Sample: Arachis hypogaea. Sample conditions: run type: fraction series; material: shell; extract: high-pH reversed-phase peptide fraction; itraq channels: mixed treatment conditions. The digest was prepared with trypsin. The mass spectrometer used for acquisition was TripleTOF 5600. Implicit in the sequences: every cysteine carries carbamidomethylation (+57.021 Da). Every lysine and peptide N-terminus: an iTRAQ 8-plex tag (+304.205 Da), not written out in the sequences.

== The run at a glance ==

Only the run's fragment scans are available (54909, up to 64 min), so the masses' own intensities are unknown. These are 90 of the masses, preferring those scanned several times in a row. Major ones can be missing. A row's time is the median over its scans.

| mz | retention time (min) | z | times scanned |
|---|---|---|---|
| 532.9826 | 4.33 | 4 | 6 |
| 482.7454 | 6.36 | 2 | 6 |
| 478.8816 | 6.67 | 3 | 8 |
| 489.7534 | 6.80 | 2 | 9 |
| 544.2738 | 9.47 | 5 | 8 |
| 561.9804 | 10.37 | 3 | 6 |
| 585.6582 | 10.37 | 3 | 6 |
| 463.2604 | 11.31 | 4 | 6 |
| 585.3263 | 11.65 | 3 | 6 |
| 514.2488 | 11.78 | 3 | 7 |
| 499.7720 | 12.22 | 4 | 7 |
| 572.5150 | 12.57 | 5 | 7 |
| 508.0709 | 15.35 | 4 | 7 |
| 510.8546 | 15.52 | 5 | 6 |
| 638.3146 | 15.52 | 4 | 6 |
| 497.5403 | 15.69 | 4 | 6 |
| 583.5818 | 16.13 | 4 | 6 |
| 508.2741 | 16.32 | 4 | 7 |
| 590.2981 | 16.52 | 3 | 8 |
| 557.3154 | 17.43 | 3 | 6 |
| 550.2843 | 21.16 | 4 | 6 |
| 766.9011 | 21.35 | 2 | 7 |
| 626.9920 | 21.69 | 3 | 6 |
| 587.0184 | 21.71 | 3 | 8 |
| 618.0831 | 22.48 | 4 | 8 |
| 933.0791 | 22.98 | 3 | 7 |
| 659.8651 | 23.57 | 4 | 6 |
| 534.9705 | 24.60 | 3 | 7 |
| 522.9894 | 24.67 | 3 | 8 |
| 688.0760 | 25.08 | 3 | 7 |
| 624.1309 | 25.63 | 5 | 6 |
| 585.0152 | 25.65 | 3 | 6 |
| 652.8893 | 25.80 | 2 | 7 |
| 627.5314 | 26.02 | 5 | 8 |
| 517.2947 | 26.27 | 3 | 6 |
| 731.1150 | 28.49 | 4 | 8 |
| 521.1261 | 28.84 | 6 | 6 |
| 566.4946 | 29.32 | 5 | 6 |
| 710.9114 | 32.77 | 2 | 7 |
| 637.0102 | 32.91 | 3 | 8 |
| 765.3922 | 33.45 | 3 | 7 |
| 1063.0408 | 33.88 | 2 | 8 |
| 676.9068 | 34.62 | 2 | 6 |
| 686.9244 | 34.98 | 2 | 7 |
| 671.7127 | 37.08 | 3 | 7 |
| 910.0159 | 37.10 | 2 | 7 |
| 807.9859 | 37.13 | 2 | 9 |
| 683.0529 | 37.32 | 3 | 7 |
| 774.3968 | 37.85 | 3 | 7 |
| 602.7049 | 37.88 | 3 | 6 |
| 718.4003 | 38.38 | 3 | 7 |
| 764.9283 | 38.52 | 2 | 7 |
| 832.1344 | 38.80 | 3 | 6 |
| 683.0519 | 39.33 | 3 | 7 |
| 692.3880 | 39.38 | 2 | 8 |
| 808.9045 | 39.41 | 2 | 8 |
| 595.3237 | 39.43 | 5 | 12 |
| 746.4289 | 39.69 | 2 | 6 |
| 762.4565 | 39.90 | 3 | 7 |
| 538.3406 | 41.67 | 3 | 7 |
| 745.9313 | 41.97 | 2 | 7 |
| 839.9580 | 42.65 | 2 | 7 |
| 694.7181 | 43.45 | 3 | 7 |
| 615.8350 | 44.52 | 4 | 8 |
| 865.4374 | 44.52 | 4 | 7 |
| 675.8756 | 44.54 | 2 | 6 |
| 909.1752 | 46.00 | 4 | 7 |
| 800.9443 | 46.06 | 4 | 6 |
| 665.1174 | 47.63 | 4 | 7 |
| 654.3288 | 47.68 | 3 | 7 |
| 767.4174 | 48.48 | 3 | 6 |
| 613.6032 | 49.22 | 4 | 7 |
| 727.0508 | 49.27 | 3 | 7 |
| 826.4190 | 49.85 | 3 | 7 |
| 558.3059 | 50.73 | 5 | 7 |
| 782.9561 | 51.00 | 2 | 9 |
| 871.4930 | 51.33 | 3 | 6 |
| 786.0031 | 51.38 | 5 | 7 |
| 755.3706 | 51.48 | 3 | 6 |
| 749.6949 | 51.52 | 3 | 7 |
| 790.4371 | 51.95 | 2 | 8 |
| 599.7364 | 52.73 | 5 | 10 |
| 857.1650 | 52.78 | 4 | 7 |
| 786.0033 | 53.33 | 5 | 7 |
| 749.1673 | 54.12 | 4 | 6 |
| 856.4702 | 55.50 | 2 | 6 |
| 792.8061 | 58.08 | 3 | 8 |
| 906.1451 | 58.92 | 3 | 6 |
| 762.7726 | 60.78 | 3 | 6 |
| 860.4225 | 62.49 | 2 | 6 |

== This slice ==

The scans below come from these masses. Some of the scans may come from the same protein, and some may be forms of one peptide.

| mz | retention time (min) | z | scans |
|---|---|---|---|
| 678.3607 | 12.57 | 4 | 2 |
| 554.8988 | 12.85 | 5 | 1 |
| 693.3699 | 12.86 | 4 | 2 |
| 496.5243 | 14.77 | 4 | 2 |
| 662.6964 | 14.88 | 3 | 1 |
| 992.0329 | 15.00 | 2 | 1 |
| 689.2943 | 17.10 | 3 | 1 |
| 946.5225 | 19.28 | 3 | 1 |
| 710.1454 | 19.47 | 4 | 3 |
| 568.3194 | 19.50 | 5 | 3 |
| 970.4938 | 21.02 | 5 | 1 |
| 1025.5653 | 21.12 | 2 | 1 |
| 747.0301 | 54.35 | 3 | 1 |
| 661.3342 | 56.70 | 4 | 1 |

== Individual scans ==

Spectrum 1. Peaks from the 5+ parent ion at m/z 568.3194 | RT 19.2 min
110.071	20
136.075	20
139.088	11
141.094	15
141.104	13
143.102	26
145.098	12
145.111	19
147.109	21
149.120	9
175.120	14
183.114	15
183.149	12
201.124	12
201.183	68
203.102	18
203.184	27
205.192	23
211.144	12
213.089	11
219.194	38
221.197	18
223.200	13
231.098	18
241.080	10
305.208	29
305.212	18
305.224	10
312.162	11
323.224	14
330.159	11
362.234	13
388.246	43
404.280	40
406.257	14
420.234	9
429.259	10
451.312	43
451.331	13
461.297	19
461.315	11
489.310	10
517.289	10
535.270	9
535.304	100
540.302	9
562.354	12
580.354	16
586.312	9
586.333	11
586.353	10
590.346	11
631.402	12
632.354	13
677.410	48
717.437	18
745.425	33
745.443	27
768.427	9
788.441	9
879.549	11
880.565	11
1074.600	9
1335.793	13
Labelled peaks: 305.212: whole tag, 406.257: b1, 451.312: y1, 517.289: b2-H2O, 535.304: b2, 540.302: int PLVTE, 562.354: y2-H2O, 580.354: y2, 632.354: b3, 677.410: y3, 717.437: a4, 745.443: b4, 768.427: y15^3, 788.441: y4-H2O, 1074.600: b7, 1335.793: y6
Best candidate: TEPLVTEVEEAPKEPEK (high)
Source protein: Uncharacterized protein (Ahy_A09g045038, A0A445BLD8)

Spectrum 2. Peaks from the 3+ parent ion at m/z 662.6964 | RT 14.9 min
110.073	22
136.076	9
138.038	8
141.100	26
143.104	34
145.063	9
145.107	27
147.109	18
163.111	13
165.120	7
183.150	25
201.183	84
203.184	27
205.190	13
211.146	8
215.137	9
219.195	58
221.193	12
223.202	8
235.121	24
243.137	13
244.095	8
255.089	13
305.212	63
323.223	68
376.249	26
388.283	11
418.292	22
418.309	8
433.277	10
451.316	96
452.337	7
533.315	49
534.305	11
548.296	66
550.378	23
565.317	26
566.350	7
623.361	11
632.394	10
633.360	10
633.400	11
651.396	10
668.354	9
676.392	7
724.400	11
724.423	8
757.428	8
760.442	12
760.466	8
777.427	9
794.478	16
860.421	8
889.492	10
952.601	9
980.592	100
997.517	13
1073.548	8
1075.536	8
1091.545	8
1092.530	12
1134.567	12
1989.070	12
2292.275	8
Labelled peaks: 305.212: whole tag, 418.292: b1, 451.316: y1, 533.315: b2, 550.378: y2, 632.394: b3, 633.400: b3 iso1, 760.442: b4, 889.492: b5, 1073.548: b7-H2O, 1091.545: b7
Best candidate: IDVQEDSVNEVK at M+3 (fairly high); alternatively IDVQEDSVN[+0.9840]EVK at M+2 (very low)
The extra dalton could be deamidation or an isotope peak.
Source protein: Uncharacterized protein (Ahy_A09g045038, A0A445BLD8)

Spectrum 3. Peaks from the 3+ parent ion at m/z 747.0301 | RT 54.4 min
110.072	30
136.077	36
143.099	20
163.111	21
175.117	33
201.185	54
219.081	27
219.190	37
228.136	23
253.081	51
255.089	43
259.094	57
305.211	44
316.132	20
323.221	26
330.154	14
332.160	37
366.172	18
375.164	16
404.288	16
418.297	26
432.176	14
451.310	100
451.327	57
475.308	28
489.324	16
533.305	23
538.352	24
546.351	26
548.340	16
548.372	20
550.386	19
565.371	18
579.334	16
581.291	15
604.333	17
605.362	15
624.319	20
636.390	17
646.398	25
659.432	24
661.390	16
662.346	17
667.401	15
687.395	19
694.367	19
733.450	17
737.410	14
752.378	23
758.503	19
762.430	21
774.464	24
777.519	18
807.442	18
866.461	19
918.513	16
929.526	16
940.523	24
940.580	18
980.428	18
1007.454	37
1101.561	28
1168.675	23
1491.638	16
Labelled peaks: no ion series assigned
Best candidate: no confident match

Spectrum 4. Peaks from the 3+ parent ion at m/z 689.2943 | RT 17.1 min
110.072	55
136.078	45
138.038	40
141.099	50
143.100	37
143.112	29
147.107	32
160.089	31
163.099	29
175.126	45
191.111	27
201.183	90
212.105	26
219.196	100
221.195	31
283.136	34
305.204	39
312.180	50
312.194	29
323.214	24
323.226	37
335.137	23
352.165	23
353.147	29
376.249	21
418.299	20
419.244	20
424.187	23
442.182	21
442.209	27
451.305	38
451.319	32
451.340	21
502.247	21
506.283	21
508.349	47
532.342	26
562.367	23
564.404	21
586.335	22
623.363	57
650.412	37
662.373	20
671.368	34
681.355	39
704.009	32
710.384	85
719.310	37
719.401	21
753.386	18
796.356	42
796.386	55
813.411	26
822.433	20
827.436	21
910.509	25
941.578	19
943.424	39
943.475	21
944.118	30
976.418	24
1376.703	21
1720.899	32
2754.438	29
Labelled peaks: 110.072: imm H, 136.078: imm Y, 312.180: y2, 424.187: y6^2, 681.355: b3, 719.310: y5, 796.386: b4, 976.418: y7
Best candidate: FNDDFM[+15.9949]EQYEDHR (high)
Source protein: Aminotransferase class I/classII large domain-containing protein (Ahy_A05g025185, A0A444Z767)

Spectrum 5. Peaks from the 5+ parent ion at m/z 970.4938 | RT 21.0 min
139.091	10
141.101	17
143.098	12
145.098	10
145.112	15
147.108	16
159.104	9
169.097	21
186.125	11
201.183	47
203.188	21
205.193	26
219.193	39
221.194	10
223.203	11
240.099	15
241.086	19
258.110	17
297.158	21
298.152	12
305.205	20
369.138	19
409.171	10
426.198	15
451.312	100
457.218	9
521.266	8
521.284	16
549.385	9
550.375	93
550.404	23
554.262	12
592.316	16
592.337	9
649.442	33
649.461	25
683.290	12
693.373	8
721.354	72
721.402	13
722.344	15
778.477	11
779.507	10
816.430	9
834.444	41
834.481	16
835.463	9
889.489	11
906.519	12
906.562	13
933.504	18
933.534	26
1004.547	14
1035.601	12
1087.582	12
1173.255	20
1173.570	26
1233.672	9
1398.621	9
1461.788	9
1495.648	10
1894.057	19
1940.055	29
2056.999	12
Labelled peaks: 426.198: int EPAQ, 451.312: y1, 521.284: b2, 550.375: y2, 592.316: b3, 649.461: y3, 693.373: a4, 721.354: b4, 816.430: b5-H2O, 834.444: b5, 906.562: y5, 933.534: b6, 1004.547: b7, 1035.601: y6, 1087.582: b8-H2O, 1173.255: b26^3, 1233.672: b9, 1461.788: b11, 1894.057: b12
Best candidate: SEAELVATQLDKPEPEEETTREEPAEPAQEQEVVK (fairly high)
Source protein: a variant or close relative of Uncharacterized protein (Ahy_A09g045038, A0A445BLD8)

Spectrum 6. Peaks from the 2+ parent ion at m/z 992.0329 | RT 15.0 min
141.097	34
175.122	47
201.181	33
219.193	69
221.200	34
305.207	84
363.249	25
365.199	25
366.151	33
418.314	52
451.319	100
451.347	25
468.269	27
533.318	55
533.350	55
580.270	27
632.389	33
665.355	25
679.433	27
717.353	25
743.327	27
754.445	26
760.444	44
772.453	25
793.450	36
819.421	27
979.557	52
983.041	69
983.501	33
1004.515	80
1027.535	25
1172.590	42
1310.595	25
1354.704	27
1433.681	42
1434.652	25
Labelled peaks: 451.319: y1, 533.318: b2, 533.350: y2-NH3, 632.389: b3, 679.433: y3, 760.444: b4, 979.557: y6, 983.041: precursor-H2O^2, 1004.515: b6, 1172.590: b8-H2O, 1433.681: b10
Best candidate: IDVQEDSVNEVK (high)
Source protein: Uncharacterized protein (Ahy_A09g045038, A0A445BLD8)

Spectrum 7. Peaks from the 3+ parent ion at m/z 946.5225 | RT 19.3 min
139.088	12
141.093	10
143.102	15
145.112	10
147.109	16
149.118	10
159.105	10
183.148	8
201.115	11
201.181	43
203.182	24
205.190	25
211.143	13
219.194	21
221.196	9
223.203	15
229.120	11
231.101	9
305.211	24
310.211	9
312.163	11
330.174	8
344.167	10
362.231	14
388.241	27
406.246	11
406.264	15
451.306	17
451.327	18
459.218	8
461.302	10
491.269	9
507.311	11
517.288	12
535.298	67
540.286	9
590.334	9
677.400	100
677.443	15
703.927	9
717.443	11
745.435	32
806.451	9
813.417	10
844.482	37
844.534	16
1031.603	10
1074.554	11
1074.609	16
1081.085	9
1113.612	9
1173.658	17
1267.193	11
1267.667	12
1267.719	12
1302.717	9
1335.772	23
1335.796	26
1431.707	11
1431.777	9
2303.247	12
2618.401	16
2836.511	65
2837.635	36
The same neutral mass as scan 1, at another charge and at about the same time. Recurring here: scan 1's b1, b2, b4, b7, y3 and y6.
Labelled peaks: 305.211: whole tag, 310.211: int PLV, 406.264: b1, 507.311: a2, 517.288: b2-H2O, 535.298: b2, 677.400: y3, 703.927: y7^2, 717.443: a4, 745.435: b4, 806.451: y4, 1074.609: b7, 1081.085: b14^2, 1173.658: b8, 1302.717: b9, 1335.796: y6, 1431.777: b10, 2303.247: y15
Best candidate: TEPLVTEVEEAPKEPEK (high)
Source protein: Uncharacterized protein (Ahy_A09g045038, A0A445BLD8)

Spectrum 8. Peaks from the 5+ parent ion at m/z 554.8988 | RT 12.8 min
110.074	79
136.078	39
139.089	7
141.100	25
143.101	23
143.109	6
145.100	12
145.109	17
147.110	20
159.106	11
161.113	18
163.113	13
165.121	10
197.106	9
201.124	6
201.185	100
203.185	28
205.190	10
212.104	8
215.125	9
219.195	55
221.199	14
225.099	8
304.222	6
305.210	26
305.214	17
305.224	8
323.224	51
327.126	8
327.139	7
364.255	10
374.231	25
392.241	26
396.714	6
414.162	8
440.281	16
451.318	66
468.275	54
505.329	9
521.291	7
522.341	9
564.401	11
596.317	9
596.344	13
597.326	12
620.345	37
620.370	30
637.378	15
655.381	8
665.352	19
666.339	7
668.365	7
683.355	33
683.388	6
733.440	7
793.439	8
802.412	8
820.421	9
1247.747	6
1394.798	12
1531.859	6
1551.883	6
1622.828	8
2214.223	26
Labelled peaks: 305.210: whole tag, 364.255: a1, 392.241: b1, 451.318: y1, 505.329: b2, 620.345: b3, 637.378: y3, 733.440: b4
Best candidate: SIDLEEEKPNDSPADAK (fairly high)
Source protein: a variant or close relative of Uncharacterized protein (Ahy_A09g045038, A0A445BLD8)

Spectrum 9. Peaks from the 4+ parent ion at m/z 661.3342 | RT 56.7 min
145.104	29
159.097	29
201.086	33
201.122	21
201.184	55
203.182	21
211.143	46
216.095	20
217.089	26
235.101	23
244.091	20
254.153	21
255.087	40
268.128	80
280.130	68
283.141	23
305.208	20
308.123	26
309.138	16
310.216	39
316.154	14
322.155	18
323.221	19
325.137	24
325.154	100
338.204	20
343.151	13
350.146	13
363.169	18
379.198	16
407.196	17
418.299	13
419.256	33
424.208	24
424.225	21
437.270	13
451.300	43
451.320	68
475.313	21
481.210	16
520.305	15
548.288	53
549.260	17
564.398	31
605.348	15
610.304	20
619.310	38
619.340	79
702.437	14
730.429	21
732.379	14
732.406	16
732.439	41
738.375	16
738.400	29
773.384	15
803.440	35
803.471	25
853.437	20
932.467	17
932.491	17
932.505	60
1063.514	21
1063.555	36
Labelled peaks: 419.256: b1, 451.320: y1, 520.305: a2, 548.288: b2, 619.340: b3, 732.406: b4, 738.400: y4, 803.471: b5, 853.437: y5, 932.505: b6, 1063.555: b7
Best candidate: NEAIAEMIASLVNEDGDDK (high)
Source protein: a variant or close relative of Uncharacterized protein (Ahy_A09g045038, A0A445BLD8)

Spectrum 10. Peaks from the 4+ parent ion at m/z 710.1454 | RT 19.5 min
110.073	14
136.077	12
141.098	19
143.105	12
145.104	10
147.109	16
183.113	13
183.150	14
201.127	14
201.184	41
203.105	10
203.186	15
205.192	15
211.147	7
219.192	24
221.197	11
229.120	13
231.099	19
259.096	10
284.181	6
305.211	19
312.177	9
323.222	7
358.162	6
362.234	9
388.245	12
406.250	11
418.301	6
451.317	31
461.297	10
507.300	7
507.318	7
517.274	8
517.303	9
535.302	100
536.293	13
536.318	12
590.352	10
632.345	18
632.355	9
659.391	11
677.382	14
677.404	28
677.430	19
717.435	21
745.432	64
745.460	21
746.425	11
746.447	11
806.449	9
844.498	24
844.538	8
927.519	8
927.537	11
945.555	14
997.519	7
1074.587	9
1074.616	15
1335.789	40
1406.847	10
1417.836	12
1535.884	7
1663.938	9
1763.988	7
Same neutral mass as scan 7, at another charge and at about the same time. Shared peaks include that scan's b2, b4, b7, y3, y4 and y6.
Labelled peaks: 305.211: whole tag, 406.250: b1, 451.317: y1, 507.300: a2, 535.302: b2, 632.355: b3, 659.391: y3-H2O, 677.404: y3, 745.432: b4, 806.449: y4, 844.498: b5, 927.537: b6-H2O, 945.555: b6, 1074.587: b7, 1335.789: y6, 1406.847: y7, 1535.884: y8, 1763.988: y10
Best candidate: TEPLVTEVEEAPKEPEK (high)
Source protein: Uncharacterized protein (Ahy_A09g045038, A0A445BLD8)

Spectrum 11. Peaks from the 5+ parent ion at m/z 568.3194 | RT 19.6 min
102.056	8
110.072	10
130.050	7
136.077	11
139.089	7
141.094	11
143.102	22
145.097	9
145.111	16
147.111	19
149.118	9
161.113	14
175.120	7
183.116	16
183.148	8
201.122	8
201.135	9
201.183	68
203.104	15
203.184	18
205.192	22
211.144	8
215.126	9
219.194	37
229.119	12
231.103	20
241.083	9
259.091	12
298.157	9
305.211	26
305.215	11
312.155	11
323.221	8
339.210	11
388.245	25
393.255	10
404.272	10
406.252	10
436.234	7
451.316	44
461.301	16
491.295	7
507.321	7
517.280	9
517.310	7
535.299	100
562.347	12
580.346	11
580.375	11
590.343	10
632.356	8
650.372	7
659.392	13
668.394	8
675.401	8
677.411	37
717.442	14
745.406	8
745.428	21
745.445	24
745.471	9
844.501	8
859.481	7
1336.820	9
Same precursor as scan 1 and at about the same time. Shared peaks include scan 1's b2, b3, b4, y1 and y3.
Labelled peaks: 102.056: imm E, 305.211: whole tag, 339.210: y3^2, 451.316: y1, 535.299: b2, 562.347: y2-H2O, 632.356: b3, 659.392: y3-H2O, 677.411: y3, 717.442: a4, 745.445: b4, 844.501: b5
Best candidate: TEPLVTEVEEAPKEPEK (fairly high)
Source protein: Uncharacterized protein (Ahy_A09g045038, A0A445BLD8)

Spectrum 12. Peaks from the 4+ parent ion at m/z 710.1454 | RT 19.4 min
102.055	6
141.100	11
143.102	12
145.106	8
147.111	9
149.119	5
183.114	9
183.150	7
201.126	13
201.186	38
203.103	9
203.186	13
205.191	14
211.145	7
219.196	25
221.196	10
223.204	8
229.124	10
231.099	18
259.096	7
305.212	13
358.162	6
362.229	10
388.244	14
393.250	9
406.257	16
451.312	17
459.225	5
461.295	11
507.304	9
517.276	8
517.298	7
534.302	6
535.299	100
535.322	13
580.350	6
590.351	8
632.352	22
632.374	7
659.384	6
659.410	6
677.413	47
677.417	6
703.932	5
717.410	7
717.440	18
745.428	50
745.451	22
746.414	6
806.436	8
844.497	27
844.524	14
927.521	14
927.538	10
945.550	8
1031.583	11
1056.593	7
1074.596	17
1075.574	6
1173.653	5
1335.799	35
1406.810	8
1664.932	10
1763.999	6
Same precursor as scan 10 and at about the same time. Recurring here: that scan's b5, b6, b7, y1, y3, y4, y6 and y10.
Labelled peaks: 102.055: imm E, 183.150: int PL-CO, 211.145: int PL, 305.212: whole tag, 358.162: int EVE, 406.257: b1, 451.312: y1, 507.304: a2, 517.298: b2-H2O, 535.299: b2, 580.350: y2, 632.352: b3, 659.410: y3-H2O, 677.413: y3, 703.932: y7^2, 717.440: a4, 745.451: b4, 806.436: y4, 844.497: b5, 927.538: b6-H2O, 945.550: b6, 1056.593: b7-H2O, 1074.596: b7, 1173.653: b8, 1335.799: y6, 1406.810: y7, 1664.932: y9, 1763.999: y10
Best candidate: TEPLVTEVEEAPKEPEK (high)
Source protein: Uncharacterized protein (Ahy_A09g045038, A0A445BLD8)

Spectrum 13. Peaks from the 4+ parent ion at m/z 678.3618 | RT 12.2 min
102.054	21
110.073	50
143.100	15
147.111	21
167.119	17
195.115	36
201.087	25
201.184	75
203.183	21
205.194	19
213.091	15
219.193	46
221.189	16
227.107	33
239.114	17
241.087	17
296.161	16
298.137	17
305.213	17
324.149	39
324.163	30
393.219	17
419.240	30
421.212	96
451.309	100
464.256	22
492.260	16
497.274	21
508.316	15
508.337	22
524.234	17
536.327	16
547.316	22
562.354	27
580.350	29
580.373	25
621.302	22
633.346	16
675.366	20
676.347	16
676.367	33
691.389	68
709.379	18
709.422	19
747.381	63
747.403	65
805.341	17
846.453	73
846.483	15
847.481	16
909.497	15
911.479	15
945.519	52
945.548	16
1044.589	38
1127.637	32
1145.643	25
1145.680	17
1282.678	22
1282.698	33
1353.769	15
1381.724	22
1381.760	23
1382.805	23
Labelled peaks: 102.054: imm E, 110.073: imm H, 298.137: int PEA, 324.149: int PPE, 451.309: y1, 524.234: int PPEAE, 547.316: b2, 562.354: y2-H2O, 580.350: y2, 633.346: b9-NH3^2, 676.347: b3, 691.389: b10^2, 747.403: b4, 846.453: b5, 909.497: y5, 945.519: b6, 1044.589: b7, 1127.637: b8-H2O, 1145.643: b8, 1282.698: b9, 1353.769: a10, 1381.760: b10
Best candidate: NQEAVVVTHVPPPEAEEEK (high)
Source protein: Patellin-3 (Ahy_A03g012295, A0A445DT01)

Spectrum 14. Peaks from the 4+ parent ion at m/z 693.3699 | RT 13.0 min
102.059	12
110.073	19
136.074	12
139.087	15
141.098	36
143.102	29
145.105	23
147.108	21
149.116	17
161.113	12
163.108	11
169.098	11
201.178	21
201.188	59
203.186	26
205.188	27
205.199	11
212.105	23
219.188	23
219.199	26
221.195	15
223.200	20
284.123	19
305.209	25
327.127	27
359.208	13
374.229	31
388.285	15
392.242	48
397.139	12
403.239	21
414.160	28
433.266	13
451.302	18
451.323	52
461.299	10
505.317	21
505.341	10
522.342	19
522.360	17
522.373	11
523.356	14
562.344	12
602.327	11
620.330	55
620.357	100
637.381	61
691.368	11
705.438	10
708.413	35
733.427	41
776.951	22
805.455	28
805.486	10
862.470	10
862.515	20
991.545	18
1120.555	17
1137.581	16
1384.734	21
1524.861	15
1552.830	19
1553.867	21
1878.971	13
Same neutral mass as scan 8, in a different charge state and at about the same time. Shared peaks include scan 8's b1, b3, b4, y1 and y3.
Labelled peaks: 284.123: int PAD, 327.127: int PND, 392.242: b1, 403.239: y5^2, 414.160: int PNDS, 451.323: y1, 522.360: y2, 620.357: b3, 637.381: y3, 705.438: a4, 708.413: y4, 733.427: b4, 776.951: b8^2, 805.486: y5, 862.470: b5, 991.545: b6, 1120.555: b7, 1878.971: b11
Best candidate: SIDLEEEKPNDSPADAK (high)
Source protein: a variant or close relative of Uncharacterized protein (Ahy_A09g045038, A0A445BLD8)

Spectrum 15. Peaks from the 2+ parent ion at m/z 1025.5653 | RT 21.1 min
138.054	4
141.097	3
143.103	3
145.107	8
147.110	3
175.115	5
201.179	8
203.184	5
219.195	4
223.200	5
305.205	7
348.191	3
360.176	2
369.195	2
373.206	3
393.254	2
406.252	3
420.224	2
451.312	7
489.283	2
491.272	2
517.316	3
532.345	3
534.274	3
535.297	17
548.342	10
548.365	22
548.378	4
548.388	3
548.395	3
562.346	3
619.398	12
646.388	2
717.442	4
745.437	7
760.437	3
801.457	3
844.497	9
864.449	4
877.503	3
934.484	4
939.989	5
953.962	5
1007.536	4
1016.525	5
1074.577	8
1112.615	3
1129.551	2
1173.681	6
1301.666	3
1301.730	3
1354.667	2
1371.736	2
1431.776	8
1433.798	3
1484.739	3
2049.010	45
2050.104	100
Compared with scan 7, this peptide measures about 787.43 Da lighter. Recurring here: that scan's b2, b4, b8 and b10. Shifted by that mass: that scan's y6 to 548.365 (y2 here).
Labelled peaks: 406.252: b1, 451.312: y1, 535.297: b2, 548.365: y2, 619.398: y3, 717.442: a4, 745.437: b4, 844.497: b5, 877.503: y5, 1074.577: b7, 1173.681: b8, 1431.776: b10, 1484.739: b11-H2O
Best candidate: TEPLVTEVEEAPK (high)
Source protein: Uncharacterized protein (Ahy_A09g045038, A0A445BLD8)

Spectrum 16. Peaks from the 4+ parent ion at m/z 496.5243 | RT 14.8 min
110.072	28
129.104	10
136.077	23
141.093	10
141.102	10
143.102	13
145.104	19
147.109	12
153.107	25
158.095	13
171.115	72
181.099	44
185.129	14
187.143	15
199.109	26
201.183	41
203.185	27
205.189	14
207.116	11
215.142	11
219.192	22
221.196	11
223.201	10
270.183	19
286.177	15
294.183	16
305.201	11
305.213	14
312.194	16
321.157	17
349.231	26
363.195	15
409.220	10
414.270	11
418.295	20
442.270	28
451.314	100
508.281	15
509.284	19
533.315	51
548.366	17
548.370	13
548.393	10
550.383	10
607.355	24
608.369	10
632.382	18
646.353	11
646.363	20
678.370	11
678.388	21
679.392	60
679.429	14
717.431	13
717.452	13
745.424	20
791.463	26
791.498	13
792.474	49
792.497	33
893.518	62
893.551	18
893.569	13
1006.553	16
The same neutral mass as scan 6, at another charge and at about the same time. The peaks in common include that scan's b2, b3, y1 and y3.
Labelled peaks: 418.295: b1, 451.314: y1, 533.315: b2, 550.383: y2, 632.382: b3, 679.429: y3
Best candidate: IDVQEDSVNEVK (high)
Source protein: Uncharacterized protein (Ahy_A09g045038, A0A445BLD8)

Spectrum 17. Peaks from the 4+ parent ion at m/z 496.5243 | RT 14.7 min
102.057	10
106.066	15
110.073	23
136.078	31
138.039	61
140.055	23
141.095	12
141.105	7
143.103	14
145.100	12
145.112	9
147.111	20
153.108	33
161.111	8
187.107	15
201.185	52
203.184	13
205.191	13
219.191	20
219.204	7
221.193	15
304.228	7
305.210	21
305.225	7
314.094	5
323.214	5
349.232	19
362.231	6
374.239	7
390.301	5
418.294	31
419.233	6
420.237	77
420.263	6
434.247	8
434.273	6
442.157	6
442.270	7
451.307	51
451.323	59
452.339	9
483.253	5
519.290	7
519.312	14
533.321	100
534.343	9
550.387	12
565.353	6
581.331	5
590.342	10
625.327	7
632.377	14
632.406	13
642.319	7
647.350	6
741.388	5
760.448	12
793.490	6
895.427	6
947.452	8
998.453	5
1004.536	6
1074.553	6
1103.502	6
The same precursor as scan 16 and at about the same time. The peaks in common include that scan's b1, b2, y1 and y2.
Labelled peaks: 305.210: whole tag, 390.301: a1, 418.294: b1, 451.323: y1, 533.321: b2, 550.387: y2, 760.448: b4, 1004.536: b6
Best candidate: IDVQEDSVNEVK (high)
Source protein: Uncharacterized protein (Ahy_A09g045038, A0A445BLD8)

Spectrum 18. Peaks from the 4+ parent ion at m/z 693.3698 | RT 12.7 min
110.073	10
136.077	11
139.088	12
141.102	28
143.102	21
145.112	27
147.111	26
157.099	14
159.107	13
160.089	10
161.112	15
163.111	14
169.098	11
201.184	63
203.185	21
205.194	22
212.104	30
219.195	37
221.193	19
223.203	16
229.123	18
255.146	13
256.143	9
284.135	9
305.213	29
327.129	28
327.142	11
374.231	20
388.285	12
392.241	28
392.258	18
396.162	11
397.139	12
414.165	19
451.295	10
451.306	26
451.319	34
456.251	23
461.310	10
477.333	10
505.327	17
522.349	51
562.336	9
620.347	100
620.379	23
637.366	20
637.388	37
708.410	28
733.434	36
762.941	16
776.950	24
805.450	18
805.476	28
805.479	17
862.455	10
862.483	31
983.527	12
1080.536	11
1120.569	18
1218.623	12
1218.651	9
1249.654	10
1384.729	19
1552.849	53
The same precursor as scan 14 and at about the same time. Recurring here: scan 14's b5, b7, b8^2, y1, y2, y3, y4 and y5.
Labelled peaks: 305.213: whole tag, 327.129: int PND, 392.241: b1, 451.319: y1, 477.333: a2, 505.327: b2, 522.349: y2, 620.347: b3, 637.388: y3, 708.410: y4, 733.434: b4, 776.950: b8^2, 805.476: y5, 862.483: b5, 983.527: b12^2, 1120.569: b7, 1218.623: y9, 1552.849: b8
Best candidate: SIDLEEEKPNDSPADAK (high)
Source protein: a variant or close relative of Uncharacterized protein (Ahy_A09g045038, A0A445BLD8)

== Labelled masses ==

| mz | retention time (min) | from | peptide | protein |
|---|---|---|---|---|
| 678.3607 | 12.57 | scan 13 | NQEAVVVTHVPPPEAEEEK | Patellin-3 (A0A445DT01) |
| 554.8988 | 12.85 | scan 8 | SIDLEEEKPNDSPADAK | a variant or close relative of Uncharacterized protein (A0A445BLD8) |
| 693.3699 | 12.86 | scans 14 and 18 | SIDLEEEKPNDSPADAK | a variant or close relative of Uncharacterized protein (A0A445BLD8) |
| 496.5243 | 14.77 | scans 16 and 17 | IDVQEDSVNEVK | Uncharacterized protein (A0A445BLD8) |
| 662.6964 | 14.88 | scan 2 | IDVQEDSVNEVK at M+3 | Uncharacterized protein (A0A445BLD8) |
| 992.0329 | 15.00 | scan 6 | IDVQEDSVNEVK | Uncharacterized protein (A0A445BLD8) |
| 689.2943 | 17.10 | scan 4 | FNDDFM[+15.9949]EQYEDHR | Aminotransferase class I/classII large domain-containing protein (A0A444Z767) |
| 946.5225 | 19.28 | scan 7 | TEPLVTEVEEAPKEPEK | Uncharacterized protein (A0A445BLD8) |
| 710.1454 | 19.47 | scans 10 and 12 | TEPLVTEVEEAPKEPEK | Uncharacterized protein (A0A445BLD8) |
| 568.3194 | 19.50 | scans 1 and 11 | TEPLVTEVEEAPKEPEK | Uncharacterized protein (A0A445BLD8) |
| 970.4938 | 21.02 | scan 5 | SEAELVATQLDKPEPEEETTREEPAEPAQEQEVVK | a variant or close relative of Uncharacterized protein (A0A445BLD8) |
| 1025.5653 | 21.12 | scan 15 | TEPLVTEVEEAPK | Uncharacterized protein (A0A445BLD8) |
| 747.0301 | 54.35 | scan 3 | unknown | - |
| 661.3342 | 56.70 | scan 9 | NEAIAEMIASLVNEDGDDK | a variant or close relative of Uncharacterized protein (A0A445BLD8) |

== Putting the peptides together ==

- Scans 1, 2, 5, 6, 7, 8, 9, 10, 11, 12, 14, 15, 16, 17 and 18: 6 peptides of Uncharacterized protein (Ahy_A09g045038, A0A445BLD8) or of its close relatives.